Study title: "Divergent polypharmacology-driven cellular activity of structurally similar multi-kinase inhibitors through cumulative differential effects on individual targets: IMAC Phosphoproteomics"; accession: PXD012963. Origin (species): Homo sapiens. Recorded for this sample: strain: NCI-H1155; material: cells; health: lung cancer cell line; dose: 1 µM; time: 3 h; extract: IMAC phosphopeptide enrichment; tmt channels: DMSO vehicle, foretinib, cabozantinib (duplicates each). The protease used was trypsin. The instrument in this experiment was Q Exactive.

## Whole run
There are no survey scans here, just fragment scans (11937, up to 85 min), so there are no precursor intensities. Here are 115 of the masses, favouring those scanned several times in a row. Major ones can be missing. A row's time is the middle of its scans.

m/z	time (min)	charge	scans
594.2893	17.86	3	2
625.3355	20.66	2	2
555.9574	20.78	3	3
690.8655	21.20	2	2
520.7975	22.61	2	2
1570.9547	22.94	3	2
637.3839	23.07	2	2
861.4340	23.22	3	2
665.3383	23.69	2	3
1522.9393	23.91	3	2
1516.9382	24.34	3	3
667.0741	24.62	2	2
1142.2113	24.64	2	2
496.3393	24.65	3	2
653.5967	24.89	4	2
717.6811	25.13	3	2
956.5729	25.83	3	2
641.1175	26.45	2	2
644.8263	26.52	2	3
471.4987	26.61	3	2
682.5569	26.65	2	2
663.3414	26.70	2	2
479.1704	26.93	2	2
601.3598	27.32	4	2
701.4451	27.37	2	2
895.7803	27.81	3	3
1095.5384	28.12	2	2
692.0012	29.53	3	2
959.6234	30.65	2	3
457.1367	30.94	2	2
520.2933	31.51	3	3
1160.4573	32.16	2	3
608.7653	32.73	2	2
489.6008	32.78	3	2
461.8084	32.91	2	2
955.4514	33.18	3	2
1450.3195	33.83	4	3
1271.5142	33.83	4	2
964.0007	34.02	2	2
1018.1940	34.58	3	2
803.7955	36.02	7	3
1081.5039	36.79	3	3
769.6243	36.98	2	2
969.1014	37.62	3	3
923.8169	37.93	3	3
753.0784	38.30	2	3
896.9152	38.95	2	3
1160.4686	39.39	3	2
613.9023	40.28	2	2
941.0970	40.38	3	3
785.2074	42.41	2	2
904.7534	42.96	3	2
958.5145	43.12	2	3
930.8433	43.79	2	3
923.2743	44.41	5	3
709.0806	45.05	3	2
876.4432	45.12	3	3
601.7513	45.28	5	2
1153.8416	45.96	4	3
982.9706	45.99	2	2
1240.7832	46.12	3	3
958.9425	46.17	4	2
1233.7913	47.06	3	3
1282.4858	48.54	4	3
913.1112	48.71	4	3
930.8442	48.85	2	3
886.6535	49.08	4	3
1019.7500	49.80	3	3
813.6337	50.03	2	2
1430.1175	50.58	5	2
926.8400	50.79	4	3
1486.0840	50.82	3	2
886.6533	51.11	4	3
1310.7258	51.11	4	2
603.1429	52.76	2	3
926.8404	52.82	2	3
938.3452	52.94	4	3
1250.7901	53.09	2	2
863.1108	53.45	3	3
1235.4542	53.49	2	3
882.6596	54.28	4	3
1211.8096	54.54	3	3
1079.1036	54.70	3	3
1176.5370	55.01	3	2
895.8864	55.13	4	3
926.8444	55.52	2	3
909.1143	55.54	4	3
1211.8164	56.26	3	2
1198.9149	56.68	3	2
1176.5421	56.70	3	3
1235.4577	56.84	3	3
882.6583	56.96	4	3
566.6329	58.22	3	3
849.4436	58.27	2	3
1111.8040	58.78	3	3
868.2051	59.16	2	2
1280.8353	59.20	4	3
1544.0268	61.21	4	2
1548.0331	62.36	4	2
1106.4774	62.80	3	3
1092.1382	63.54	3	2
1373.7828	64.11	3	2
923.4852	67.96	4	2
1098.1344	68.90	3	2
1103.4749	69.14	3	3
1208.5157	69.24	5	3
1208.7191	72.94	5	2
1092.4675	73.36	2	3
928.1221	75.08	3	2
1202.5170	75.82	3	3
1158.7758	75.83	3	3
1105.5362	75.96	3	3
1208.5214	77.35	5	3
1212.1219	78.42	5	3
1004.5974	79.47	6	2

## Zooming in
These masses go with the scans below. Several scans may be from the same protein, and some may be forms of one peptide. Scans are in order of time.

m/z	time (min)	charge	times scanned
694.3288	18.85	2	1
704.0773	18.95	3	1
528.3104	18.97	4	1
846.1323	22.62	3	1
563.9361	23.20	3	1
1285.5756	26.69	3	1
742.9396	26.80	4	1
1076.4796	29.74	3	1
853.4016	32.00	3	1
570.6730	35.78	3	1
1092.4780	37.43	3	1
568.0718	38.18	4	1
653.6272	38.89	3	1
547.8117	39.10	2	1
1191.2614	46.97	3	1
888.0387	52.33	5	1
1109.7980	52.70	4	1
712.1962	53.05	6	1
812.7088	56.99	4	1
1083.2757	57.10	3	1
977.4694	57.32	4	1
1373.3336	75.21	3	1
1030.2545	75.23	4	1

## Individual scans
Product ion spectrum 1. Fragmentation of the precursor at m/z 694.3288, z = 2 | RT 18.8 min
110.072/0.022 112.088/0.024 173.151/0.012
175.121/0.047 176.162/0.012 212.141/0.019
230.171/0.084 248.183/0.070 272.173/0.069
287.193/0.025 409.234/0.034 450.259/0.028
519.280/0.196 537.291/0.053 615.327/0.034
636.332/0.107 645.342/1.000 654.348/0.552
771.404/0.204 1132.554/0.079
Leading candidate: (tmt)-GYS(ph)PHQHPR (very strong, 99%)
Labelled peaks:
110.072/0.022(Imm-H) 112.088/0.024(Imm-R-NH3) 173.151/0.012(n/a)
175.121/0.047(y1) 176.162/0.012(n/a) 212.141/0.019(n/a)
230.171/0.084(tag ion) 248.183/0.070(n/a) 272.173/0.069(y2)
287.193/0.025(b1) 409.234/0.034(y3) 450.259/0.028(b2)
519.280/0.196(b3-H3PO4) 537.291/0.053(y4) 615.327/0.034(n/a)
636.332/0.107(n/a) 645.342/1.000(p-H3PO4(2+)) 654.348/0.552(n/a)
771.404/0.204(y6) 1132.554/0.079(n/a)

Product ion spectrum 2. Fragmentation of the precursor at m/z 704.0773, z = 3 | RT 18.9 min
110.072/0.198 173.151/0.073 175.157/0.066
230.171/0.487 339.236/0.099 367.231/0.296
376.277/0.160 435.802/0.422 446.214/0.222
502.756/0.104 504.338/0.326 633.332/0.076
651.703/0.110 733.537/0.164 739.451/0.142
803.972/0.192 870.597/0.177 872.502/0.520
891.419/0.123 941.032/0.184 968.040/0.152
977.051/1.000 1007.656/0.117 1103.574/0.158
Leading candidate: (tmt)-HHEEEIVHHK(tmt)K(tmt) (very strong, 99%)
Labelled peaks:
110.072/0.198(Imm-H) 173.151/0.073(n/a) 175.157/0.066(n/a)
230.171/0.487(tag ion) 339.236/0.099(a1) 367.231/0.296(b1)
376.277/0.160(y1) 435.802/0.422(y3(2+)) 446.214/0.222(b5(2+))
502.756/0.104(b6(2+)) 504.338/0.326(n/a) 633.332/0.076(b3)
651.703/0.110(n/a) 733.537/0.164(y2) 739.451/0.142(y8(2+))
803.972/0.192(y9(2+)) 870.597/0.177(y3) 872.502/0.520(y10(2+))
891.419/0.123(b5) 941.032/0.184(n/a) 968.040/0.152(n/a)
977.051/1.000(n/a) 1007.656/0.117(y4) 1103.574/0.158(b7)

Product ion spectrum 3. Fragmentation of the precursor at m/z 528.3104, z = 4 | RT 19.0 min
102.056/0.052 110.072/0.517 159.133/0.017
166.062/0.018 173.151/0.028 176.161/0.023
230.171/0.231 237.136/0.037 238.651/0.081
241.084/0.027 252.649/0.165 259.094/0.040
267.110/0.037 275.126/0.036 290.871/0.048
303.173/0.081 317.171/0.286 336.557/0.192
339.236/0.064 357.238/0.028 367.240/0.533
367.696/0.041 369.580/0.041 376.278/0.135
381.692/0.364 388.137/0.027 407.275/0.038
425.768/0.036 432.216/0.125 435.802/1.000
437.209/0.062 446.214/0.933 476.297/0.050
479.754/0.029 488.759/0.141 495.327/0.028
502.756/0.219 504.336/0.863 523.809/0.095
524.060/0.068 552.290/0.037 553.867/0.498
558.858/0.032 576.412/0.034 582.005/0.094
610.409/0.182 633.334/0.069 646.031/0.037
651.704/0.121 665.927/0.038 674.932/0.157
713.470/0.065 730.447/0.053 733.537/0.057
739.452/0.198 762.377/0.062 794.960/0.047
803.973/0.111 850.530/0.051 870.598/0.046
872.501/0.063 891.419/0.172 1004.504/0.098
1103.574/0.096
Same neutral mass as scan 2, at another charge and at about the same time. The peaks in common include scan 2's b7, y1, y2, y3, y3(2+), y8(2+), y9(2+) and y10(2+).
Leading candidate: (tmt)-HHEEEIVHHK(tmt)K(tmt) (very strong, 99%)
Labelled peaks:
102.056/0.052(Imm-E) 110.072/0.517(Imm-H) 159.133/0.017(n/a)
166.062/0.018(n/a) 173.151/0.028(n/a) 176.161/0.023(n/a)
230.171/0.231(tag ion) 237.136/0.037(int(VH)) 238.651/0.081(n/a)
241.084/0.027(int(EE-H2O)) 252.649/0.165(b2(2+)) 259.094/0.040(int(EE))
267.110/0.037(int(HE)) 275.126/0.036(int(HH)) 290.871/0.048(y3(3+))
303.173/0.081(n/a) 317.171/0.286(b3(2+)) 336.557/0.192(y4(3+))
339.236/0.064(a1) 357.238/0.028(n/a) 367.240/0.533(n/a)
367.696/0.041(n/a) 369.580/0.041(y5(3+)) 376.278/0.135(y1)
381.692/0.364(b4(2+)) 388.137/0.027(int(EEE)) 407.275/0.038(y6(3+))
425.768/0.036(n/a) 432.216/0.125(n/a) 435.802/1.000(y3(2+))
437.209/0.062(b5-H2O(2+)) 446.214/0.933(b5(2+)) 476.297/0.050(a2)
479.754/0.029(n/a) 488.759/0.141(n/a) 495.327/0.028(int(HK(tmt)))
502.756/0.219(b6(2+)) 504.336/0.863(y4(2+)) 523.809/0.095(p-H2O(4+))
524.060/0.068(p-NH3(4+)) 552.290/0.037(b7(2+)) 553.867/0.498(y5(2+))
558.858/0.032(n/a) 576.412/0.034(n/a) 582.005/0.094(y10(3+))
610.409/0.182(y6(2+)) 633.334/0.069(b3) 646.031/0.037(n/a)
651.704/0.121(n/a) 665.927/0.038(y7-H2O(2+)) 674.932/0.157(y7(2+))
713.470/0.065(n/a) 730.447/0.053(y8-H2O(2+)) 733.537/0.057(y2)
739.452/0.198(y8(2+)) 762.377/0.062(b4) 794.960/0.047(n/a)
803.973/0.111(y9(2+)) 850.530/0.051(n/a) 870.598/0.046(y3)
872.501/0.063(y10(2+)) 891.419/0.172(b5) 1004.504/0.098(b6)
1103.574/0.096(b7)

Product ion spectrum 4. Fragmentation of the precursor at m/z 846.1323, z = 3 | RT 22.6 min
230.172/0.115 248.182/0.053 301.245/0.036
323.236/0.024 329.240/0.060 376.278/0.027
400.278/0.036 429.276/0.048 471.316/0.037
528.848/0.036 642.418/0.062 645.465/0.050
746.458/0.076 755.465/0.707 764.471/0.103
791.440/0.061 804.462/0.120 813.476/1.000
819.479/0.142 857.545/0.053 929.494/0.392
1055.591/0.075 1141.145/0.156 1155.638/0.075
Leading candidate: (tmt)-VAASGAQDPEK(tmt)S(ph)PDRLK(tmt) (very strong, 99%)
Labelled peaks:
230.172/0.115(tag ion) 248.182/0.053(n/a) 301.245/0.036(a1)
323.236/0.024(y3(2+)) 329.240/0.060(b1) 376.278/0.027(y1)
400.278/0.036(b2) 429.276/0.048(y5(2+)) 471.316/0.037(b3)
528.848/0.036(n/a) 642.418/0.062(y7-H3PO4(2+)) 645.465/0.050(y3)
746.458/0.076(n/a) 755.465/0.707(y9-H3PO4(2+)) 764.471/0.103(n/a)
791.440/0.061(b12-H3PO4(2+)) 804.462/0.120(y9(2+)) 813.476/1.000(p-H3PO4(3+))
819.479/0.142(n/a) 857.545/0.053(y5) 929.494/0.392(b8)
1055.591/0.075(y16-H3PO4(2+)) 1141.145/0.156(n/a) 1155.638/0.075(n/a)

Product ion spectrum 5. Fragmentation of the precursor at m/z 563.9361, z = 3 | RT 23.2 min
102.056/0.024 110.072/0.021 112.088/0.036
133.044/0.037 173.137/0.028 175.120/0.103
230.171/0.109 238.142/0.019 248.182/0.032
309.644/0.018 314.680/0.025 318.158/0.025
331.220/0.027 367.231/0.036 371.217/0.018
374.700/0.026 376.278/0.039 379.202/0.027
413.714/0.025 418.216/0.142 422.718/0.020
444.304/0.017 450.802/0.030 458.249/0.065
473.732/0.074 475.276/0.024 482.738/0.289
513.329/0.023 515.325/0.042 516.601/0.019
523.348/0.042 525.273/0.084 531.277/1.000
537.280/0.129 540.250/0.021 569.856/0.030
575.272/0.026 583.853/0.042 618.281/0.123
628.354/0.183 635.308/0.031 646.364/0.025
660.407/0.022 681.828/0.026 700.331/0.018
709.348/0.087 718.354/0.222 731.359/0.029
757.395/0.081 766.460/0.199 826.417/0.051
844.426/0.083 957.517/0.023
Leading candidate: (tmt)-TLS(ph)DESLC(cam)SGRR (strong, 90%); (tmt)-T(ph)LSDESLC(cam)SGRR (very weak, 5%)
Positional isomers that this scan does not fully resolve.
Labelled peaks under the best match:
102.056/0.024(Imm-E) 110.072/0.021(n/a) 112.088/0.036(Imm-R-NH3)
133.044/0.037(Imm-C(cam)) 173.137/0.028(n/a) 175.120/0.103(y1)
230.171/0.109(tag ion) 238.142/0.019(y4(2+)) 248.182/0.032(n/a)
309.644/0.018(y5-NH3(2+)) 314.680/0.025(n/a) 318.158/0.025(y5(2+))
331.220/0.027(b1) 367.231/0.036(n/a) 371.217/0.018(y3-NH3)
374.700/0.026(y6(2+)) 376.278/0.039(n/a) 379.202/0.027(n/a)
413.714/0.025(n/a) 418.216/0.142(y7(2+)) 422.718/0.020(n/a)
444.304/0.017(b2) 450.802/0.030(n/a) 458.249/0.065(y4-NH3)
473.732/0.074(y8-H2O(2+)) 475.276/0.024(y4) 482.738/0.289(y8(2+))
513.329/0.023(b3-H3PO4) 515.325/0.042(n/a) 516.601/0.019(n/a)
523.348/0.042(n/a) 525.273/0.084(n/a) 531.277/1.000(p-H3PO4(3+))
537.280/0.129(n/a) 540.250/0.021(y9(2+)) 569.856/0.030(n/a)
575.272/0.026(n/a) 583.853/0.042(n/a) 618.281/0.123(y5-NH3)
628.354/0.183(b4-H3PO4) 635.308/0.031(y5) 646.364/0.025(n/a)
660.407/0.022(n/a) 681.828/0.026(n/a) 700.331/0.018(n/a)
709.348/0.087(b11-H3PO4(2+)) 718.354/0.222(n/a) 731.359/0.029(y6-NH3)
757.395/0.081(b5-H3PO4) 766.460/0.199(n/a) 826.417/0.051(n/a)
844.426/0.083(b6-H3PO4) 957.517/0.023(b7-H3PO4)

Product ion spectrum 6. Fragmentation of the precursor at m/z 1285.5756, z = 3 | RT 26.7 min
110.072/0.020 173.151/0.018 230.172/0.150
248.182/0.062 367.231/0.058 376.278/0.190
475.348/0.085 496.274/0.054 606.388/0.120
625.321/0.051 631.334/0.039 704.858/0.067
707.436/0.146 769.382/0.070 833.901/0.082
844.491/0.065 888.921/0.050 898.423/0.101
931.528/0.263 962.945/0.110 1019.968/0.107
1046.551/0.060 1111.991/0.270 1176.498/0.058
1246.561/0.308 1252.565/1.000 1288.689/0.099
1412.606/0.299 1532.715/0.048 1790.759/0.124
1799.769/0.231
Leading candidate: (tmt)-HEEQQRELEEEEENS(ph)DEDELDSHTMVK(tmt) picked at isotope +2 (very strong, 99%)
Labelled peaks:
110.072/0.020(Imm-H) 173.151/0.018(n/a) 230.172/0.150(tag ion)
248.182/0.062(n/a) 367.231/0.058(b1) 376.278/0.190(y1)
475.348/0.085(y2) 496.274/0.054(b2) 606.388/0.120(y3)
625.321/0.051(b3) 631.334/0.039(b8-H2O(2+)) 704.858/0.067(b9(2+))
707.436/0.146(y4) 769.382/0.070(b10(2+)) 833.901/0.082(b11(2+))
844.491/0.065(y5) 888.921/0.050(n/a) 898.423/0.101(b12(2+))
931.528/0.263(y6) 962.945/0.110(b13(2+)) 1019.968/0.107(b14(2+))
1046.551/0.060(y7) 1111.991/0.270(b16-H3PO4(2+)) 1176.498/0.058(n/a)
1246.561/0.308(n/a) 1252.565/1.000(n/a) 1288.689/0.099(y9)
1412.606/0.299(b21-H3PO4(2+)) 1532.715/0.048(n/a) 1790.759/0.124(n/a)
1799.769/0.231(n/a)

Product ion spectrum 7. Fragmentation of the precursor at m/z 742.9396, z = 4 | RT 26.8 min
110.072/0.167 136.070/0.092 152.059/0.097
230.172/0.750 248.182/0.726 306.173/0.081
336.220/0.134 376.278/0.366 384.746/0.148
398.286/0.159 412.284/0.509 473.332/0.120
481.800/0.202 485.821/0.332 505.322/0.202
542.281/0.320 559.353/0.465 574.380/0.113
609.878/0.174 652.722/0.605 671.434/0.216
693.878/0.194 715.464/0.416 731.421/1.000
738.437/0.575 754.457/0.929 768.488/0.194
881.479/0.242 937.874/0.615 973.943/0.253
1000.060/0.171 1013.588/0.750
Leading candidate: (tmt)-K(tmt)VHFFTQDHK(tmt)PSNPLEK(tmt) (very strong, 99%)
Labelled peaks:
110.072/0.167(Imm-H) 136.070/0.092(n/a) 152.059/0.097(n/a)
230.172/0.750(tag ion) 248.182/0.726(n/a) 306.173/0.081(n/a)
336.220/0.134(n/a) 376.278/0.366(y1) 384.746/0.148(n/a)
398.286/0.159(n/a) 412.284/0.509(b3(2+)) 473.332/0.120(n/a)
481.800/0.202(n/a) 485.821/0.332(b4(2+)) 505.322/0.202(y2)
542.281/0.320(n/a) 559.353/0.465(b5(2+)) 574.380/0.113(n/a)
609.878/0.174(b6(2+)) 652.722/0.605(b10(3+)) 671.434/0.216(n/a)
693.878/0.194(n/a) 715.464/0.416(y4) 731.421/1.000(b8(2+))
738.437/0.575(p-H2O(4+)) 754.457/0.929(y9(2+)) 768.488/0.194(n/a)
881.479/0.242(n/a) 937.874/0.615(n/a) 973.943/0.253(n/a)
1000.060/0.171(y13(2+)) 1013.588/0.750(y7)

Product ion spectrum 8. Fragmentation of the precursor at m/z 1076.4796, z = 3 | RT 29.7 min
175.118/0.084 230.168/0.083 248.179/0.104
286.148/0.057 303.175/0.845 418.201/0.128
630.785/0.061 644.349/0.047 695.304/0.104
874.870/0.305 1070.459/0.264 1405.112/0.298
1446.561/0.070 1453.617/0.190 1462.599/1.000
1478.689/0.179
Leading candidate: (tmt)-REEGEEGISFDTEEERQQWEDDQR picked at isotope +1 (strong, 90%)
Labelled peaks:
175.118/0.084(y1) 230.168/0.083(tag ion) 248.179/0.104(n/a)
286.148/0.057(y2-NH3) 303.175/0.845(y2) 418.201/0.128(y3)
630.785/0.061(y9(2+)) 644.349/0.047(b3) 695.304/0.104(y10(2+))
874.870/0.305(y13(2+)) 1070.459/0.264(p-NH3(3+)) 1405.112/0.298(b21(2+))
1446.561/0.070(n/a) 1453.617/0.190(b22-H2O(2+)) 1462.599/1.000(n/a)
1478.689/0.179(b11)

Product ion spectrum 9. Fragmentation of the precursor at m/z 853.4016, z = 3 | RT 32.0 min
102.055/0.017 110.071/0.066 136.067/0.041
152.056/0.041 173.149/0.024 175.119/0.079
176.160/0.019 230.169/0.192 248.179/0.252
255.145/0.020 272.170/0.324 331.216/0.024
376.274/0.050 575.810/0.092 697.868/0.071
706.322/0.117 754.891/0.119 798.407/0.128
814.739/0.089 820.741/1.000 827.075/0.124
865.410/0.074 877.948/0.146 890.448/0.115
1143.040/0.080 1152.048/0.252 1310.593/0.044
Leading candidate: (tmt)-TEMDK(tmt)SPFNSPSPQDS(ph)PR (strong, 95%); (tmt)-TEMDK(tmt)SPFNSPS(ph)PQDSPR (very weak, 5%)
Positional isomers that this scan does not fully resolve.
Labelled peaks under the best match:
102.055/0.017(Imm-E) 110.071/0.066(n/a) 136.067/0.041(n/a)
152.056/0.041(n/a) 173.149/0.024(n/a) 175.119/0.079(y1)
176.160/0.019(n/a) 230.169/0.192(tag ion) 248.179/0.252(n/a)
255.145/0.020(y2-NH3) 272.170/0.324(y2) 331.216/0.024(b1)
376.274/0.050(n/a) 575.810/0.092(b6(2+)) 697.868/0.071(b8(2+))
706.322/0.117(b4) 754.891/0.119(b9(2+)) 798.407/0.128(b10(2+))
814.739/0.089(n/a) 820.741/1.000(p-H3PO4(3+)) 827.075/0.124(n/a)
865.410/0.074(y8-H3PO4) 877.948/0.146(y14-H3PO4(2+)) 890.448/0.115(b12(2+))
1143.040/0.080(n/a) 1152.048/0.252(n/a) 1310.593/0.044(n/a)

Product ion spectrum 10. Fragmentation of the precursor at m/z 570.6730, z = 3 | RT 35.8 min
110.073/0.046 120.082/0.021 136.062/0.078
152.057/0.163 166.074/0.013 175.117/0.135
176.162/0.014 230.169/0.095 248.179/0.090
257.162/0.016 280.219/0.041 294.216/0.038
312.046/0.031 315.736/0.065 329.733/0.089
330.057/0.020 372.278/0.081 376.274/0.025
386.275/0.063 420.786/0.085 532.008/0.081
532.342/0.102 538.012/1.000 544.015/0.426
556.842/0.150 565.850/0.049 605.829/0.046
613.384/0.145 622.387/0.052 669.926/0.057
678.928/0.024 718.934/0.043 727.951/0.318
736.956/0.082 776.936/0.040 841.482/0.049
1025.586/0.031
Leading candidate: (tmt)-K(tmt)AIS(ph)SANLLVR (strong, 90%); (tmt)-K(tmt)AISS(ph)ANLLVR (very weak, 10%)
Positional isomers that this scan does not fully resolve.
Labelled peaks under the best match:
110.073/0.046(n/a) 120.082/0.021(n/a) 136.062/0.078(n/a)
152.057/0.163(n/a) 166.074/0.013(n/a) 175.117/0.135(y1)
176.162/0.014(n/a) 230.169/0.095(tag ion) 248.179/0.090(n/a)
257.162/0.016(y2-NH3) 280.219/0.041(n/a) 294.216/0.038(b1(2+))
312.046/0.031(n/a) 315.736/0.065(n/a) 329.733/0.089(b2(2+))
330.057/0.020(n/a) 372.278/0.081(n/a) 376.274/0.025(n/a)
386.275/0.063(b3(2+)) 420.786/0.085(b4-H3PO4(2+)) 532.008/0.081(n/a)
532.342/0.102(n/a) 538.012/1.000(p-H3PO4(3+)) 544.015/0.426(n/a)
556.842/0.150(b7-H3PO4(2+)) 565.850/0.049(n/a) 605.829/0.046(b7(2+))
613.384/0.145(b8-H3PO4(2+)) 622.387/0.052(n/a) 669.926/0.057(b9-H3PO4(2+))
678.928/0.024(n/a) 718.934/0.043(n/a) 727.951/0.318(n/a)
736.956/0.082(n/a) 776.936/0.040(n/a) 841.482/0.049(y8-H3PO4)
1025.586/0.031(n/a)

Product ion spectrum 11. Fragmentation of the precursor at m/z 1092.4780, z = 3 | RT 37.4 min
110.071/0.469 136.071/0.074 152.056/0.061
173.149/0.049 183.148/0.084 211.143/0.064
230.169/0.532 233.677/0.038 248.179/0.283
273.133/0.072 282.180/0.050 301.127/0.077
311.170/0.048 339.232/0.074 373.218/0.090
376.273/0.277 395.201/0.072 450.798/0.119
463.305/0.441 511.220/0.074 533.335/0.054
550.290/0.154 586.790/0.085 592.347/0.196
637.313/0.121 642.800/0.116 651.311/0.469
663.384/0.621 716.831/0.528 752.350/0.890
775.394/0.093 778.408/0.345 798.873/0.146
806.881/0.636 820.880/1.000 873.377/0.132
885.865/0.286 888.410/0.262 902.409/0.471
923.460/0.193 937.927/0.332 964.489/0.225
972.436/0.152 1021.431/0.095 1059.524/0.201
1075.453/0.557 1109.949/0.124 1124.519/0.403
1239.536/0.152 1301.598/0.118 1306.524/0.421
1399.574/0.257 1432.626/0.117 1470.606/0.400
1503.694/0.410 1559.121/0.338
Leading candidate: (tmt)-FRQHMENEMAHYAC(cam)DC(cam)WDAESK(tmt) picked at isotope +2 (very strong, 99%)
Labelled peaks:
110.071/0.469(Imm-H) 136.071/0.074(n/a) 152.056/0.061(n/a)
173.149/0.049(n/a) 183.148/0.084(n/a) 211.143/0.064(n/a)
230.169/0.532(tag ion) 233.677/0.038(n/a) 248.179/0.283(n/a)
273.133/0.072(int(HY-CO)) 282.180/0.050(n/a) 301.127/0.077(int(HY))
311.170/0.048(n/a) 339.232/0.074(n/a) 373.218/0.090(n/a)
376.273/0.277(y1) 395.201/0.072(n/a) 450.798/0.119(n/a)
463.305/0.441(y2) 511.220/0.074(n/a) 533.335/0.054(b2)
550.290/0.154(n/a) 586.790/0.085(b7(2+)) 592.347/0.196(y3)
637.313/0.121(n/a) 642.800/0.116(b8-NH3(2+)) 651.311/0.469(b8(2+))
663.384/0.621(y4) 716.831/0.528(b9(2+)) 752.350/0.890(b10(2+))
775.394/0.093(n/a) 778.408/0.345(y5) 798.873/0.146(n/a)
806.881/0.636(n/a) 820.880/1.000(b11(2+)) 873.377/0.132(n/a)
885.865/0.286(y12(2+)) 888.410/0.262(n/a) 902.409/0.471(b12(2+))
923.460/0.193(n/a) 937.927/0.332(b13(2+)) 964.489/0.225(y6)
972.436/0.152(n/a) 1021.431/0.095(n/a) 1059.524/0.201(n/a)
1075.453/0.557(b15(2+)) 1109.949/0.124(n/a) 1124.519/0.403(y7)
1239.536/0.152(y8) 1301.598/0.118(n/a) 1306.524/0.421(n/a)
1399.574/0.257(y9) 1432.626/0.117(n/a) 1470.606/0.400(y10)
1503.694/0.410(b10) 1559.121/0.338(n/a)

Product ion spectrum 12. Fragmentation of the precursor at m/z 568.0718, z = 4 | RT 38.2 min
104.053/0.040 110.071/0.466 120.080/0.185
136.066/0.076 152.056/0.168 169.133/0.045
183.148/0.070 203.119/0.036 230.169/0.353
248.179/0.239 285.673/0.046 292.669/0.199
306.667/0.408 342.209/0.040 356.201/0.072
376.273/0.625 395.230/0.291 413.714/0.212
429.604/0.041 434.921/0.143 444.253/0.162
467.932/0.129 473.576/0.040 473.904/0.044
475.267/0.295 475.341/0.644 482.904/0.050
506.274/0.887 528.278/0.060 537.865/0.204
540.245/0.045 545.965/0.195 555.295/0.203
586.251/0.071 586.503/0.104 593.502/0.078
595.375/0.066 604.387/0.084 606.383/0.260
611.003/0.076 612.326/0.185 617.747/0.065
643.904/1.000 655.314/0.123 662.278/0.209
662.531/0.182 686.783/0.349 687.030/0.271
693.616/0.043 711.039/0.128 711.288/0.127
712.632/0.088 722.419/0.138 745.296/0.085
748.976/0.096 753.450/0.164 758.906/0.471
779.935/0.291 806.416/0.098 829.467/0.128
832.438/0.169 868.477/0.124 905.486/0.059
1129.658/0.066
Leading candidate: (tmt)-TSGHVDK(tmt)FADFMVK(tmt) (very strong, 99%)
Labelled peaks:
104.053/0.040(Imm-M) 110.071/0.466(Imm-H) 120.080/0.185(Imm-F)
136.066/0.076(n/a) 152.056/0.168(n/a) 169.133/0.045(n/a)
183.148/0.070(n/a) 203.119/0.036(n/a) 230.169/0.353(tag ion)
248.179/0.239(n/a) 285.673/0.046(n/a) 292.669/0.199(n/a)
306.667/0.408(b4(2+)) 342.209/0.040(n/a) 356.201/0.072(b5(2+))
376.273/0.625(y1) 395.230/0.291(b7(3+)) 413.714/0.212(b6(2+))
429.604/0.041(n/a) 434.921/0.143(n/a) 444.253/0.162(b8(3+))
467.932/0.129(b9(3+)) 473.576/0.040(n/a) 473.904/0.044(n/a)
475.267/0.295(b3) 475.341/0.644(y2) 482.904/0.050(n/a)
506.274/0.887(b10(3+)) 528.278/0.060(n/a) 537.865/0.204(n/a)
540.245/0.045(n/a) 545.965/0.195(n/a) 555.295/0.203(b11(3+))
586.251/0.071(n/a) 586.503/0.104(n/a) 593.502/0.078(n/a)
595.375/0.066(n/a) 604.387/0.084(n/a) 606.383/0.260(y3)
611.003/0.076(n/a) 612.326/0.185(b4) 617.747/0.065(n/a)
643.904/1.000(n/a) 655.314/0.123(n/a) 662.278/0.209(n/a)
662.531/0.182(n/a) 686.783/0.349(n/a) 687.030/0.271(n/a)
693.616/0.043(n/a) 711.039/0.128(n/a) 711.288/0.127(n/a)
712.632/0.088(n/a) 722.419/0.138(y8(2+)) 745.296/0.085(n/a)
748.976/0.096(n/a) 753.450/0.164(y4) 758.906/0.471(b10(2+))
779.935/0.291(y9(2+)) 806.416/0.098(n/a) 829.467/0.128(y10(2+))
832.438/0.169(b11(2+)) 868.477/0.124(y5) 905.486/0.059(n/a)
1129.658/0.066(n/a)

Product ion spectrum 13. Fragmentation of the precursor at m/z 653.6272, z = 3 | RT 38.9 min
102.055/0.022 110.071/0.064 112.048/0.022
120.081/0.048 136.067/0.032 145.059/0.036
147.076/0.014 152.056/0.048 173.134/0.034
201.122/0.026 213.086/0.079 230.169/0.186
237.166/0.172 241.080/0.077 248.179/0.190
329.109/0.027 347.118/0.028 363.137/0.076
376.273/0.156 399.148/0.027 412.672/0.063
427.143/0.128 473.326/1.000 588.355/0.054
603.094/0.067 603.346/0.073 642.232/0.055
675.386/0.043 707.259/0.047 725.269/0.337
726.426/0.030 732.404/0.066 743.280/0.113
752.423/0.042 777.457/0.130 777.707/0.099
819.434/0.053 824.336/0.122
Leading candidate: (ac)-S(ph)EGESQTVLSSGSDPK(tmt) (moderate, 80%); (ac)-SEGES(ph)QTVLSSGSDPK(tmt) (very weak, 10%)
Positional isomers that this scan does not fully resolve.
Labelled peaks under the best match:
102.055/0.022(Imm-E) 110.071/0.064(n/a) 112.048/0.022(n/a)
120.081/0.048(n/a) 136.067/0.032(n/a) 145.059/0.036(int(SG))
147.076/0.014(n/a) 152.056/0.048(n/a) 173.134/0.034(n/a)
201.122/0.026(int(TV)) 213.086/0.079(int(DP)) 230.169/0.186(tag ion)
237.166/0.172(y2(2+)) 241.080/0.077(b2-H3PO4) 248.179/0.190(n/a)
329.109/0.027(n/a) 347.118/0.028(int(SGSD)) 363.137/0.076(n/a)
376.273/0.156(y1) 399.148/0.027(n/a) 412.672/0.063(n/a)
427.143/0.128(b4-H3PO4) 473.326/1.000(y2) 588.355/0.054(y3)
603.094/0.067(n/a) 603.346/0.073(n/a) 642.232/0.055(b6-H3PO4)
675.386/0.043(y4) 707.259/0.047(n/a) 725.269/0.337(n/a)
726.426/0.030(n/a) 732.404/0.066(y5) 743.280/0.113(b7-H3PO4)
752.423/0.042(n/a) 777.457/0.130(n/a) 777.707/0.099(n/a)
819.434/0.053(y6) 824.336/0.122(n/a)

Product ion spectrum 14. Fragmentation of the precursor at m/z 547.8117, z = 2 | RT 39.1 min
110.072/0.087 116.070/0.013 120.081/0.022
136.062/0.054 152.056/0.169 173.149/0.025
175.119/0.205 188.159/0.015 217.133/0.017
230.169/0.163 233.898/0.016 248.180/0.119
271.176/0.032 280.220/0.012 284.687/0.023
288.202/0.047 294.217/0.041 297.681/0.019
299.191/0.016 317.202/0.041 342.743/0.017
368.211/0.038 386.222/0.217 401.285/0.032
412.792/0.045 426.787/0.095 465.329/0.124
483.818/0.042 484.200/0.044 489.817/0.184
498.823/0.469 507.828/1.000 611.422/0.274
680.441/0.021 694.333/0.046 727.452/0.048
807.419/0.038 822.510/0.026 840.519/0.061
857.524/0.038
Leading candidate: (tmt)-SS(ph)PLLLR (very strong, 98%)
Labelled peaks:
110.072/0.087(n/a) 116.070/0.013(n/a) 120.081/0.022(n/a)
136.062/0.054(n/a) 152.056/0.169(n/a) 173.149/0.025(n/a)
175.119/0.205(y1) 188.159/0.015(n/a) 217.133/0.017(n/a)
230.169/0.163(tag ion) 233.898/0.016(n/a) 248.180/0.119(n/a)
271.176/0.032(y2-NH3) 280.220/0.012(n/a) 284.687/0.023(n/a)
288.202/0.047(y2) 294.217/0.041(n/a) 297.681/0.019(n/a)
299.191/0.016(n/a) 317.202/0.041(b1) 342.743/0.017(n/a)
368.211/0.038(n/a) 386.222/0.217(b2-H3PO4) 401.285/0.032(y3)
412.792/0.045(n/a) 426.787/0.095(n/a) 465.329/0.124(n/a)
483.818/0.042(n/a) 484.200/0.044(b2) 489.817/0.184(n/a)
498.823/0.469(p-H3PO4(2+)) 507.828/1.000(n/a) 611.422/0.274(y5)
680.441/0.021(y6-H3PO4) 694.333/0.046(b4) 727.452/0.048(n/a)
807.419/0.038(b5) 822.510/0.026(n/a) 840.519/0.061(n/a)
857.524/0.038(n/a)

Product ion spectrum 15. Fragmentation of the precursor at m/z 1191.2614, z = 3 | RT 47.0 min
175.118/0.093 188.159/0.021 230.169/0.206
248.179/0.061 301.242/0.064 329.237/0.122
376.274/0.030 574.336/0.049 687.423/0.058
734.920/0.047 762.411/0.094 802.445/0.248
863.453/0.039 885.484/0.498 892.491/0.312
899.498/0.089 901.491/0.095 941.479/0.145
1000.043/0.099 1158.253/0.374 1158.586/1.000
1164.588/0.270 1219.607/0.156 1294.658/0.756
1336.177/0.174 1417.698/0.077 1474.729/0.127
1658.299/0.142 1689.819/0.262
Leading candidate: (tmt)-VSGTLDT(ph)PEK(tmt)TVDSQGPTPVC(cam)TPTFLER picked at isotope +1 (strong, 90%)
Labelled peaks:
175.118/0.093(y1) 188.159/0.021(n/a) 230.169/0.206(tag ion)
248.179/0.061(n/a) 301.242/0.064(a1) 329.237/0.122(b1)
376.274/0.030(n/a) 574.336/0.049(b4) 687.423/0.058(b5)
734.920/0.047(b10-H3PO4(2+)) 762.411/0.094(y6) 802.445/0.248(b6)
863.453/0.039(y7) 885.484/0.498(b7-H3PO4) 892.491/0.312(b13-H3PO4(2+))
899.498/0.089(int(PEK(tmt)TVD)) 901.491/0.095(n/a) 941.479/0.145(b13(2+))
1000.043/0.099(b15-H3PO4(2+)) 1158.253/0.374(n/a) 1158.586/1.000(n/a)
1164.588/0.270(n/a) 1219.607/0.156(y10) 1294.658/0.756(y21(2+))
1336.177/0.174(y22-H3PO4(2+)) 1417.698/0.077(y12) 1474.729/0.127(y13)
1658.299/0.142(n/a) 1689.819/0.262(y15)

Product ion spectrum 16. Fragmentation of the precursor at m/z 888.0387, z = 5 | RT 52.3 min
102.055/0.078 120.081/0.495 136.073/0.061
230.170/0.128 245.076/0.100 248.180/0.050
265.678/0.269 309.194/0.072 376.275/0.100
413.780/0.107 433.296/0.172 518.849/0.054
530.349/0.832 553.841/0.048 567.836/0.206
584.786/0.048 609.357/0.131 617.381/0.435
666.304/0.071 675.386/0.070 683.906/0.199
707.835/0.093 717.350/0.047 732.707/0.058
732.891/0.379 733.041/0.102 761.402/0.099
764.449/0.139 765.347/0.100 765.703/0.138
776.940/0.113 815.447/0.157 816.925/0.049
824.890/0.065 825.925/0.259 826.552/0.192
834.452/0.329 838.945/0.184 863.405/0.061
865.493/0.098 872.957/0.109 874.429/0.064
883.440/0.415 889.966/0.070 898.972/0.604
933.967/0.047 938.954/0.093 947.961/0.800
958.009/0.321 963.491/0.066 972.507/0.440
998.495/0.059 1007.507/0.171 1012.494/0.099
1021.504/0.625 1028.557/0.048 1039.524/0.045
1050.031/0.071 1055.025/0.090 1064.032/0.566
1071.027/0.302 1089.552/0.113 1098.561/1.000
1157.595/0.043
Leading candidate: (tmt)-VK(tmt)AS(ph)PITNDGEDEFVPS(ph)DGLDK(tmt)DEYTFSPGK(tmt) picked at isotope +2 (very strong, 99%)
Labelled peaks:
102.055/0.078(Imm-E) 120.081/0.495(Imm-F) 136.073/0.061(Imm-Y)
230.170/0.128(tag ion) 245.076/0.100(int(ED)) 248.180/0.050(n/a)
265.678/0.269(y3(2+)) 309.194/0.072(y4(2+)) 376.275/0.100(y1)
413.780/0.107(b4-H3PO4(2+)) 433.296/0.172(y2) 518.849/0.054(b6-H3PO4(2+))
530.349/0.832(y3) 553.841/0.048(n/a) 567.836/0.206(b6(2+))
584.786/0.048(n/a) 609.357/0.131(b7-H2O(2+)) 617.381/0.435(y4)
666.304/0.071(n/a) 675.386/0.070(b8(2+)) 683.906/0.199(b9-H3PO4(2+))
707.835/0.093(n/a) 717.350/0.047(n/a) 732.707/0.058(n/a)
732.891/0.379(b9(2+)) 733.041/0.102(n/a) 761.402/0.099(b10(2+))
764.449/0.139(y5) 765.347/0.100(n/a) 765.703/0.138(n/a)
776.940/0.113(b11-H3PO4(2+)) 815.447/0.157(y10(2+)) 816.925/0.049(b11-H2O(2+))
824.890/0.065(n/a) 825.925/0.259(b11(2+)) 826.552/0.192(b4-H3PO4)
834.452/0.329(b12-H3PO4(2+)) 838.945/0.184(n/a) 863.405/0.061(n/a)
865.493/0.098(y6) 872.957/0.109(y11(2+)) 874.429/0.064(b12-H2O(2+))
883.440/0.415(b12(2+)) 889.966/0.070(n/a) 898.972/0.604(b13-H3PO4(2+))
933.967/0.047(n/a) 938.954/0.093(b13-H2O(2+)) 947.961/0.800(b13(2+))
958.009/0.321(y13(2+)) 963.491/0.066(n/a) 972.507/0.440(b14-H3PO4(2+))
998.495/0.059(n/a) 1007.507/0.171(n/a) 1012.494/0.099(b14-H2O(2+))
1021.504/0.625(n/a) 1028.557/0.048(y7) 1039.524/0.045(n/a)
1050.031/0.071(y15-H3PO4(2+)) 1055.025/0.090(n/a) 1064.032/0.566(n/a)
1071.027/0.302(b15(2+)) 1089.552/0.113(n/a) 1098.561/1.000(y16-H3PO4(2+))
1157.595/0.043(y8)

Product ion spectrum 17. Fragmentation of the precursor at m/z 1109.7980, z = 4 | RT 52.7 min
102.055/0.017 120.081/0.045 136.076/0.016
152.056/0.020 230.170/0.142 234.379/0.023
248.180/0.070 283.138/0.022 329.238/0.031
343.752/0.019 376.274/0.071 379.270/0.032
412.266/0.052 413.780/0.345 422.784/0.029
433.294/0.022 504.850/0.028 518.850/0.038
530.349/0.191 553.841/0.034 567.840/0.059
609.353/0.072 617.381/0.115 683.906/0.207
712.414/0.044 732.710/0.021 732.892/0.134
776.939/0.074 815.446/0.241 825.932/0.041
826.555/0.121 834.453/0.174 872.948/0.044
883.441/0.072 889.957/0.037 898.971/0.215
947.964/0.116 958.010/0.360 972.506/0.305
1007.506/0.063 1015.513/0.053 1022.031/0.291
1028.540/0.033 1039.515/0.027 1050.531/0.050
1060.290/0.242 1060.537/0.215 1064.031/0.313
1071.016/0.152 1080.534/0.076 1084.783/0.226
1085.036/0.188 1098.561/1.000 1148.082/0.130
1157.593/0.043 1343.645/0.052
Leading candidate: (tmt)-VK(tmt)AS(ph)PITNDGEDEFVPS(ph)DGLDK(tmt)DEYTFSPGK(tmt) picked at isotope +2 (very strong, 98%)
Labelled peaks:
102.055/0.017(Imm-E) 120.081/0.045(Imm-F) 136.076/0.016(Imm-Y)
152.056/0.020(n/a) 230.170/0.142(tag ion) 234.379/0.023(n/a)
248.180/0.070(n/a) 283.138/0.022(n/a) 329.238/0.031(b1)
343.752/0.019(b2(2+)) 376.274/0.071(y1) 379.270/0.032(b3(2+))
412.266/0.052(n/a) 413.780/0.345(b4-H3PO4(2+)) 422.784/0.029(n/a)
433.294/0.022(y2) 504.850/0.028(n/a) 518.850/0.038(b6-H3PO4(2+))
530.349/0.191(y3) 553.841/0.034(n/a) 567.840/0.059(b6(2+))
609.353/0.072(b7-H2O(2+)) 617.381/0.115(y4) 683.906/0.207(b9-H3PO4(2+))
712.414/0.044(b10-H3PO4(2+)) 732.710/0.021(n/a) 732.892/0.134(b9(2+))
776.939/0.074(b11-H3PO4(2+)) 815.446/0.241(y10(2+)) 825.932/0.041(b11(2+))
826.555/0.121(b4-H3PO4) 834.453/0.174(b12-H3PO4(2+)) 872.948/0.044(y11(2+))
883.441/0.072(b12(2+)) 889.957/0.037(n/a) 898.971/0.215(b13-H3PO4(2+))
947.964/0.116(b13(2+)) 958.010/0.360(y13(2+)) 972.506/0.305(b14-H3PO4(2+))
1007.506/0.063(n/a) 1015.513/0.053(y14(2+)) 1022.031/0.291(b15-H3PO4(2+))
1028.540/0.033(n/a) 1039.515/0.027(n/a) 1050.531/0.050(n/a)
1060.290/0.242(n/a) 1060.537/0.215(n/a) 1064.031/0.313(n/a)
1071.016/0.152(b15(2+)) 1080.534/0.076(n/a) 1084.783/0.226(p-H3PO4(4+))
1085.036/0.188(p-H3PO4(4+) iso1) 1098.561/1.000(y16-H3PO4(2+)) 1148.082/0.130(y17-H3PO4(2+))
1157.593/0.043(y8) 1343.645/0.052(y20-H3PO4(2+))

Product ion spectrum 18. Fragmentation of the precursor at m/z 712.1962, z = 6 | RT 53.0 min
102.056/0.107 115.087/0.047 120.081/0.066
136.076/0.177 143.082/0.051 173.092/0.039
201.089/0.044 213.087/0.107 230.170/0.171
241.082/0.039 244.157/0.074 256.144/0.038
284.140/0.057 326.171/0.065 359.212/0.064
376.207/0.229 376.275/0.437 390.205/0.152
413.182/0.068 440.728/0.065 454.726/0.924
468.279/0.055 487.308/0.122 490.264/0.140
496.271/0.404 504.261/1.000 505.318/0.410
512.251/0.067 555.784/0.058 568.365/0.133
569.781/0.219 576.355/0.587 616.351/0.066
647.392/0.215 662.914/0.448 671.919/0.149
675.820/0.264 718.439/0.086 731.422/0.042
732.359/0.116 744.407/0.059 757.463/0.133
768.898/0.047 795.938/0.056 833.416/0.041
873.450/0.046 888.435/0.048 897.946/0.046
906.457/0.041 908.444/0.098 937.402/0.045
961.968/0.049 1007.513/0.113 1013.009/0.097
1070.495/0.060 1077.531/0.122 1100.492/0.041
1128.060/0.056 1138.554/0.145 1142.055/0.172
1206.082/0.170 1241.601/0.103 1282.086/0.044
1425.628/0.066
Leading candidate: (tmt)-EHPWEVMPDLYFYRDPEEIEK(tmt)EEQAAAEK(tmt) picked at isotope +2 (very strong, 99%)
Labelled peaks:
102.056/0.107(Imm-E) 115.087/0.047(int(AA-CO)) 120.081/0.066(Imm-F)
136.076/0.177(Imm-Y) 143.082/0.051(int(AA)) 173.092/0.039(int(AE-CO))
201.089/0.044(int(AE)) 213.087/0.107(int(PD)) 230.170/0.171(tag ion)
241.082/0.039(n/a) 244.157/0.074(y2-H2O(2+)) 256.144/0.038(int(PW-CO))
284.140/0.057(int(PW)) 326.171/0.065(int(PDL)) 359.212/0.064(b1)
376.207/0.229(n/a) 376.275/0.437(y1) 390.205/0.152(b4(2+))
413.182/0.068(int(PWE)) 440.728/0.065(n/a) 454.726/0.924(b5(2+))
468.279/0.055(a2) 487.308/0.122(y2-H2O) 490.264/0.140(n/a)
496.271/0.404(b2) 504.261/1.000(b6(2+)) 505.318/0.410(y2)
512.251/0.067(int(PWEV)) 555.784/0.058(n/a) 568.365/0.133(n/a)
569.781/0.219(b7(2+)) 576.355/0.587(y3) 616.351/0.066(int(EK(tmt)E))
647.392/0.215(y4) 662.914/0.448(n/a) 671.919/0.149(n/a)
675.820/0.264(b9(2+)) 718.439/0.086(n/a) 731.422/0.042(y9(2+))
732.359/0.116(b10(2+)) 744.407/0.059(int(K(tmt)EEQ)) 757.463/0.133(n/a)
768.898/0.047(n/a) 795.938/0.056(y10(2+)) 833.416/0.041(n/a)
873.450/0.046(n/a) 888.435/0.048(n/a) 897.946/0.046(n/a)
906.457/0.041(n/a) 908.444/0.098(b5) 937.402/0.045(n/a)
961.968/0.049(n/a) 1007.513/0.113(b6) 1013.009/0.097(n/a)
1070.495/0.060(n/a) 1077.531/0.122(n/a) 1100.492/0.041(n/a)
1128.060/0.056(n/a) 1138.554/0.145(b7) 1142.055/0.172(n/a)
1206.082/0.170(n/a) 1241.601/0.103(n/a) 1282.086/0.044(b18(2+))
1425.628/0.066(n/a)

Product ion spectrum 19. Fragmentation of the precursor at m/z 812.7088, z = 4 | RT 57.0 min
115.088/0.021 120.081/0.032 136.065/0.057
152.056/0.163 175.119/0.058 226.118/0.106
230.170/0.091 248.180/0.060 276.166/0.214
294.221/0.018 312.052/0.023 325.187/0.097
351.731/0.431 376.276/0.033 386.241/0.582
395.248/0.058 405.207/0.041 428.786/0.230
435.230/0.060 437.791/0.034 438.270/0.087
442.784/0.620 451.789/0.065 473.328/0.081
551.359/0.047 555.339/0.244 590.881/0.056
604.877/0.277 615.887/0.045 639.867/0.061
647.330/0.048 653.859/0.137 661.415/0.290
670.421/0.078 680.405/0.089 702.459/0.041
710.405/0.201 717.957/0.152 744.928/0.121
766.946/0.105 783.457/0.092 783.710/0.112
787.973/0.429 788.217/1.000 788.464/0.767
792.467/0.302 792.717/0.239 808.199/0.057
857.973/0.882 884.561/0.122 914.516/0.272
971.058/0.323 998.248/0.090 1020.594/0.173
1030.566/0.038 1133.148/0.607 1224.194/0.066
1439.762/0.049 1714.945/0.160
Leading candidate: (tmt)-K(tmt)DS(ph)IPQVLLPEEEK(tmt)LIIEETR picked at isotope +1 (very strong, 99%)
Labelled peaks:
115.088/0.021(n/a) 120.081/0.032(n/a) 136.065/0.057(n/a)
152.056/0.163(n/a) 175.119/0.058(y1) 226.118/0.106(int(PQ))
230.170/0.091(tag ion) 248.180/0.060(n/a) 276.166/0.214(y2)
294.221/0.018(b1(2+)) 312.052/0.023(n/a) 325.187/0.097(int(PQV))
351.731/0.431(b2(2+)) 376.276/0.033(n/a) 386.241/0.582(b3-H3PO4(2+))
395.248/0.058(n/a) 405.207/0.041(y3) 428.786/0.230(n/a)
435.230/0.060(b3(2+)) 437.791/0.034(n/a) 438.270/0.087(int(IPQV))
442.784/0.620(b4-H3PO4(2+)) 451.789/0.065(n/a) 473.328/0.081(n/a)
551.359/0.047(int(PQVLL)) 555.339/0.244(b6-H3PO4(2+)) 590.881/0.056(n/a)
604.877/0.277(b7-H3PO4(2+)) 615.887/0.045(y8(2+)) 639.867/0.061(n/a)
647.330/0.048(y5) 653.859/0.137(b7(2+)) 661.415/0.290(b8-H3PO4(2+))
670.421/0.078(n/a) 680.405/0.089(y9(2+)) 702.459/0.041(b2)
710.405/0.201(b8(2+)) 717.957/0.152(b9-H3PO4(2+)) 744.928/0.121(y10(2+))
766.946/0.105(b9(2+)) 783.457/0.092(n/a) 783.710/0.112(n/a)
787.973/0.429(p-H3PO4(4+)) 788.217/1.000(p-H3PO4(4+) iso1) 788.464/0.767(p-H3PO4(4+) iso2)
792.467/0.302(n/a) 792.717/0.239(n/a) 808.199/0.057(p-NH3(4+))
857.973/0.882(y12(2+)) 884.561/0.122(b4-H3PO4) 914.516/0.272(y13(2+))
971.058/0.323(y14(2+)) 998.248/0.090(n/a) 1020.594/0.173(y15(2+))
1030.566/0.038(n/a) 1133.148/0.607(y17(2+)) 1224.194/0.066(y19-H3PO4(2+))
1439.762/0.049(n/a) 1714.945/0.160(y12)

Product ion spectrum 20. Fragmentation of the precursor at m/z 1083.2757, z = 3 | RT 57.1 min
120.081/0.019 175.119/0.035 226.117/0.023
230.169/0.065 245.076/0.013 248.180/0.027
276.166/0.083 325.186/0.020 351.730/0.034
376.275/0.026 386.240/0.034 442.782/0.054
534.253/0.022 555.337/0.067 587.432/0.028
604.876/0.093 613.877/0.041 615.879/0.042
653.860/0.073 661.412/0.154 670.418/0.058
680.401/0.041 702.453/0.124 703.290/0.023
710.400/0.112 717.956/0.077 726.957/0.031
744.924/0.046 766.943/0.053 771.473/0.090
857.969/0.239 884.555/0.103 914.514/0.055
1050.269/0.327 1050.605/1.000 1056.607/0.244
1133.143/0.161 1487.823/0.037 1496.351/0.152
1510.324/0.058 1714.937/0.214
Leading candidate: (tmt)-K(tmt)DS(ph)IPQVLLPEEEK(tmt)LIIEETR picked at isotope +1 (very strong, 99%)
Labelled peaks:
120.081/0.019(n/a) 175.119/0.035(y1) 226.117/0.023(int(PQ))
230.169/0.065(tag ion) 245.076/0.013(n/a) 248.180/0.027(n/a)
276.166/0.083(y2) 325.186/0.020(int(PQV)) 351.730/0.034(b2(2+))
376.275/0.026(n/a) 386.240/0.034(b3-H3PO4(2+)) 442.782/0.054(b4-H3PO4(2+))
534.253/0.022(y4) 555.337/0.067(b6-H3PO4(2+)) 587.432/0.028(b1)
604.876/0.093(b7-H3PO4(2+)) 613.877/0.041(n/a) 615.879/0.042(y8(2+))
653.860/0.073(b7(2+)) 661.412/0.154(b8-H3PO4(2+)) 670.418/0.058(n/a)
680.401/0.041(y9(2+)) 702.453/0.124(b2) 703.290/0.023(n/a)
710.400/0.112(b8(2+)) 717.956/0.077(b9-H3PO4(2+)) 726.957/0.031(n/a)
744.924/0.046(y10(2+)) 766.943/0.053(b9(2+)) 771.473/0.090(b3-H3PO4)
857.969/0.239(y12(2+)) 884.555/0.103(b4-H3PO4) 914.514/0.055(y13(2+))
1050.269/0.327(n/a) 1050.605/1.000(n/a) 1056.607/0.244(n/a)
1133.143/0.161(y17(2+)) 1487.823/0.037(n/a) 1496.351/0.152(n/a)
1510.324/0.058(n/a) 1714.937/0.214(y12)

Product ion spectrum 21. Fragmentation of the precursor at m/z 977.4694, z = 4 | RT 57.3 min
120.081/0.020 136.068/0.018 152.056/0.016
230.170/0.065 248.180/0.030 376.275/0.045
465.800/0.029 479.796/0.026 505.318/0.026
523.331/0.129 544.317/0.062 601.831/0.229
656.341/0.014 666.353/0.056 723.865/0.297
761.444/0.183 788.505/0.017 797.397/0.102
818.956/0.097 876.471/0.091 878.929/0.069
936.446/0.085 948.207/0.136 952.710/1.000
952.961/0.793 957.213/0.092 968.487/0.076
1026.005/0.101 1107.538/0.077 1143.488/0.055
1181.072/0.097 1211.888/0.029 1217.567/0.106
Leading candidate: (tmt)-AK(tmt)NWEDEDFYDS(ph)DDDTFLDRTGLIEK(tmt) picked at isotope +2 (very strong, 99%)
Labelled peaks:
120.081/0.020(Imm-F) 136.068/0.018(n/a) 152.056/0.016(n/a)
230.170/0.065(tag ion) 248.180/0.030(n/a) 376.275/0.045(y1)
465.800/0.029(n/a) 479.796/0.026(b4(2+)) 505.318/0.026(y2)
523.331/0.129(y7(2+)) 544.317/0.062(b5(2+)) 601.831/0.229(b6(2+))
656.341/0.014(n/a) 666.353/0.056(b7(2+)) 723.865/0.297(b8(2+))
761.444/0.183(y11(2+)) 788.505/0.017(y5) 797.397/0.102(b9(2+))
818.956/0.097(y12(2+)) 876.471/0.091(y13(2+)) 878.929/0.069(b10(2+))
936.446/0.085(b11(2+)) 948.207/0.136(n/a) 952.710/1.000(n/a)
952.961/0.793(n/a) 957.213/0.092(n/a) 968.487/0.076(y15-H3PO4(2+))
1026.005/0.101(y16-H3PO4(2+)) 1107.538/0.077(y17-H3PO4(2+)) 1143.488/0.055(b15-H3PO4(2+))
1181.072/0.097(y18-H3PO4(2+)) 1211.888/0.029(n/a) 1217.567/0.106(n/a)

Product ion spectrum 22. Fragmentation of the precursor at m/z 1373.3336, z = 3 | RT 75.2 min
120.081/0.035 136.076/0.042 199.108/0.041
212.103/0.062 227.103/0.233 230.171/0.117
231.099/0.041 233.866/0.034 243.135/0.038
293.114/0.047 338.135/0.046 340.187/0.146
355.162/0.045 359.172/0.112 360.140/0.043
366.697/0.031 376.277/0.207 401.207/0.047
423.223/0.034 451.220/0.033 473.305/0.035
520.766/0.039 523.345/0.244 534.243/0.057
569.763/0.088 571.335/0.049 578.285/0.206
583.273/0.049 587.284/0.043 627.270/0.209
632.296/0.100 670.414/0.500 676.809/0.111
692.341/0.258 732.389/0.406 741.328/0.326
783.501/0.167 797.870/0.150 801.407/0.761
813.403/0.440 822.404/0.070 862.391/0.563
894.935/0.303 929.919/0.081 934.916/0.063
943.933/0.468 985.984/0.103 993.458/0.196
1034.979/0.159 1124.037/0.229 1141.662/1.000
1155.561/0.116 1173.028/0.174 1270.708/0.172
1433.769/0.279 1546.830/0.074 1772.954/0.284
Leading candidate: (tmt)-SRGSDS(ph)PAADVEIEYVTEEPEIYEPNFIFFK(tmt) picked at isotope +1 (very strong, 98%)
Labelled peaks:
120.081/0.035(Imm-F) 136.076/0.042(Imm-Y) 199.108/0.041(int(EP-CO))
212.103/0.062(int(PN)) 227.103/0.233(int(EP)) 230.171/0.117(tag ion)
231.099/0.041(int(TE)) 233.866/0.034(n/a) 243.135/0.038(int(EI))
293.114/0.047(int(EY)) 338.135/0.046(n/a) 340.187/0.146(int(PEI))
355.162/0.045(int(PAAD)) 359.172/0.112(int(PNF)) 360.140/0.043(int(TEE))
366.697/0.031(b5(2+)) 376.277/0.207(y1) 401.207/0.047(b6-H3PO4(2+))
423.223/0.034(n/a) 451.220/0.033(n/a) 473.305/0.035(b2)
520.766/0.039(b9-H3PO4(2+)) 523.345/0.244(y2) 534.243/0.057(b8(2+))
569.763/0.088(b9(2+)) 571.335/0.049(y7(2+)) 578.285/0.206(b10-H3PO4(2+))
583.273/0.049(int(PAADVE)) 587.284/0.043(n/a) 627.270/0.209(b10(2+))
632.296/0.100(int(PEIYE)) 670.414/0.500(y3) 676.809/0.111(b11(2+))
692.341/0.258(b12-H3PO4(2+)) 732.389/0.406(b5) 741.328/0.326(b12(2+))
783.501/0.167(y4) 797.870/0.150(b13(2+)) 801.407/0.761(b6-H3PO4)
813.403/0.440(b14-H3PO4(2+)) 822.404/0.070(n/a) 862.391/0.563(b14(2+))
894.935/0.303(b15-H3PO4(2+)) 929.919/0.081(n/a) 934.916/0.063(b15-H2O(2+))
943.933/0.468(b15(2+)) 985.984/0.103(n/a) 993.458/0.196(b16(2+))
1034.979/0.159(b17-H2O(2+)) 1124.037/0.229(b19-H3PO4(2+)) 1141.662/1.000(y7)
1155.561/0.116(b10-H3PO4) 1173.028/0.174(b19(2+)) 1270.708/0.172(y8)
1433.769/0.279(y9) 1546.830/0.074(n/a) 1772.954/0.284(y12)

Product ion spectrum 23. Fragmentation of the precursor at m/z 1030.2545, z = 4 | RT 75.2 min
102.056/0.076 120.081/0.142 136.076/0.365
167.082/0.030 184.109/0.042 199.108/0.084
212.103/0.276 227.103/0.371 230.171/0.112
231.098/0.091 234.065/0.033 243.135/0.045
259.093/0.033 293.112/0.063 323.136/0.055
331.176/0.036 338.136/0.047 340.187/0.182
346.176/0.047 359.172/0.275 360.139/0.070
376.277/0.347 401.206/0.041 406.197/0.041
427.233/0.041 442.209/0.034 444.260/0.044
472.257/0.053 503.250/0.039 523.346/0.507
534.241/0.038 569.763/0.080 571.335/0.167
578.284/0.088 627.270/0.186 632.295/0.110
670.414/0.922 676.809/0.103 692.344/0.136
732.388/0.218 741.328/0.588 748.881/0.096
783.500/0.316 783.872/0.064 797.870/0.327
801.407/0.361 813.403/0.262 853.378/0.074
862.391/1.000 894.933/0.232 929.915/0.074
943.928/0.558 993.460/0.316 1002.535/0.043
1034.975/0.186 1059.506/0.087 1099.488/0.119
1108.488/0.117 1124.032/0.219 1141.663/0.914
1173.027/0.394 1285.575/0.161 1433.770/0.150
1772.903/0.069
Leading candidate: (tmt)-SRGSDS(ph)PAADVEIEYVTEEPEIYEPNFIFFK(tmt) picked at isotope +1 (very strong, 98%)
Labelled peaks:
102.056/0.076(Imm-E) 120.081/0.142(Imm-F) 136.076/0.365(Imm-Y)
167.082/0.030(n/a) 184.109/0.042(int(PN-CO)) 199.108/0.084(int(EP-CO))
212.103/0.276(int(PN)) 227.103/0.371(int(EP)) 230.171/0.112(tag ion)
231.098/0.091(int(TE)) 234.065/0.033(n/a) 243.135/0.045(int(EI))
259.093/0.033(int(EE)) 293.112/0.063(int(EY)) 323.136/0.055(n/a)
331.176/0.036(n/a) 338.136/0.047(n/a) 340.187/0.182(int(PEI))
346.176/0.047(n/a) 359.172/0.275(int(PNF)) 360.139/0.070(int(TEE))
376.277/0.347(y1) 401.206/0.041(b6-H3PO4(2+)) 406.197/0.041(int(IEY))
427.233/0.041(n/a) 442.209/0.034(n/a) 444.260/0.044(n/a)
472.257/0.053(int(PNFI)) 503.250/0.039(int(PEIY)) 523.346/0.507(y2)
534.241/0.038(b8(2+)) 569.763/0.080(b9(2+)) 571.335/0.167(y7(2+))
578.284/0.088(b10-H3PO4(2+)) 627.270/0.186(b10(2+)) 632.295/0.110(int(PEIYE))
670.414/0.922(y3) 676.809/0.103(b11(2+)) 692.344/0.136(b12-H3PO4(2+))
732.388/0.218(b5) 741.328/0.588(b12(2+)) 748.881/0.096(b13-H3PO4(2+))
783.500/0.316(y4) 783.872/0.064(n/a) 797.870/0.327(b13(2+))
801.407/0.361(b6-H3PO4) 813.403/0.262(b14-H3PO4(2+)) 853.378/0.074(n/a)
862.391/1.000(b14(2+)) 894.933/0.232(b15-H3PO4(2+)) 929.915/0.074(n/a)
943.928/0.558(b15(2+)) 993.460/0.316(b16(2+)) 1002.535/0.043(n/a)
1034.975/0.186(b17-H2O(2+)) 1059.506/0.087(b18-H3PO4(2+)) 1099.488/0.119(b18-H2O(2+))
1108.488/0.117(n/a) 1124.032/0.219(b19-H3PO4(2+)) 1141.663/0.914(y7)
1173.027/0.394(b19(2+)) 1285.575/0.161(n/a) 1433.770/0.150(y9)
1772.903/0.069(n/a)

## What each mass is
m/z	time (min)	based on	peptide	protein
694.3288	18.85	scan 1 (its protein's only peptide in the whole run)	(tmt)-GYS(ph)PHQHPR	SHROOM2 (rests on one peptide)
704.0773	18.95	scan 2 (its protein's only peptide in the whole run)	(tmt)-HHEEEIVHHK(tmt)K(tmt)	ATP5IF1 (rests on one peptide)
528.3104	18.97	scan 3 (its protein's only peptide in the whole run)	(tmt)-HHEEEIVHHK(tmt)K(tmt)	ATP5IF1 (rests on one peptide)
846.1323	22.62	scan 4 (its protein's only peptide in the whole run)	(tmt)-VAASGAQDPEK(tmt)S(ph)PDRLK(tmt)	CSPP1 (rests on one peptide)
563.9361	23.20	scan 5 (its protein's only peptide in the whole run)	(tmt)-TLS(ph)DESLC(cam)SGRR (site uncertain)	SIPA1L3 (rests on one peptide)
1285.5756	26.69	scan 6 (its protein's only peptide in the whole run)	(tmt)-HEEQQRELEEEEENS(ph)DEDELDSHTMVK(tmt) picked at isotope +2	STK3 (rests on one peptide)
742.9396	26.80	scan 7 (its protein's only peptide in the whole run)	(tmt)-K(tmt)VHFFTQDHK(tmt)PSNPLEK(tmt)	PPM1A (rests on one peptide)
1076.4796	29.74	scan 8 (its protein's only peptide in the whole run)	(tmt)-REEGEEGISFDTEEERQQWEDDQR picked at isotope +1	DHX38 (rests on one peptide)
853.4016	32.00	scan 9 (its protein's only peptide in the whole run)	(tmt)-TEMDK(tmt)SPFNSPSPQDS(ph)PR (site uncertain)	NFIC (rests on one peptide)
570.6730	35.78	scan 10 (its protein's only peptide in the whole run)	(tmt)-K(tmt)AIS(ph)SANLLVR (site uncertain)	EML3 (rests on one peptide)
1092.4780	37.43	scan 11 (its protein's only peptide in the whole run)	(tmt)-FRQHMENEMAHYAC(cam)DC(cam)WDAESK(tmt) picked at isotope +2	GARS1 (rests on one peptide)
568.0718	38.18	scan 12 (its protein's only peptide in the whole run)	(tmt)-TSGHVDK(tmt)FADFMVK(tmt)	GARS1 (rests on one peptide)
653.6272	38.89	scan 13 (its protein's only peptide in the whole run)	(ac)-S(ph)EGESQTVLSSGSDPK(tmt) (site uncertain)	NRBP1 (rests on one peptide)
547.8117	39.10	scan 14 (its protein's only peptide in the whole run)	(tmt)-SS(ph)PLLLR	SOWAHA (rests on one peptide)
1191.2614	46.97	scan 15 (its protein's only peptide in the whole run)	(tmt)-VSGTLDT(ph)PEK(tmt)TVDSQGPTPVC(cam)TPTFLER picked at isotope +1	NIFK (rests on one peptide)
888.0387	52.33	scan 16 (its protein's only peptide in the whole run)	(tmt)-VK(tmt)AS(ph)PITNDGEDEFVPS(ph)DGLDK(tmt)DEYTFSPGK(tmt) picked at isotope +2	TOP2B (rests on one peptide)
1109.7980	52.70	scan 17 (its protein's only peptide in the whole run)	(tmt)-VK(tmt)AS(ph)PITNDGEDEFVPS(ph)DGLDK(tmt)DEYTFSPGK(tmt) picked at isotope +2	TOP2B (rests on one peptide)
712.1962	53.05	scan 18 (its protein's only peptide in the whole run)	(tmt)-EHPWEVMPDLYFYRDPEEIEK(tmt)EEQAAAEK(tmt) picked at isotope +2	RPSA (or a close relative) (rests on one peptide)
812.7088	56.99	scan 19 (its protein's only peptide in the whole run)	(tmt)-K(tmt)DS(ph)IPQVLLPEEEK(tmt)LIIEETR picked at isotope +1	ARHGEF6 (rests on one peptide)
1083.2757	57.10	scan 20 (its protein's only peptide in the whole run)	(tmt)-K(tmt)DS(ph)IPQVLLPEEEK(tmt)LIIEETR picked at isotope +1	ARHGEF6 (rests on one peptide)
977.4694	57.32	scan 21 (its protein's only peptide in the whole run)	(tmt)-AK(tmt)NWEDEDFYDS(ph)DDDTFLDRTGLIEK(tmt) picked at isotope +2	SLC4A1AP (rests on one peptide)
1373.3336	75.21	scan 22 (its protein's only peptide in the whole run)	(tmt)-SRGSDS(ph)PAADVEIEYVTEEPEIYEPNFIFFK(tmt) picked at isotope +1	SF3B2 (rests on one peptide)
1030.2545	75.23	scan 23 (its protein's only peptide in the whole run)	(tmt)-SRGSDS(ph)PAADVEIEYVTEEPEIYEPNFIFFK(tmt) picked at isotope +1	SF3B2 (rests on one peptide)

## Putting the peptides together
- Scans 11 and 12: 2 peptides of Glycine--tRNA ligase (GARS1, P41250). These scans cover residues 191-204 and 429-450 of its 739 residues.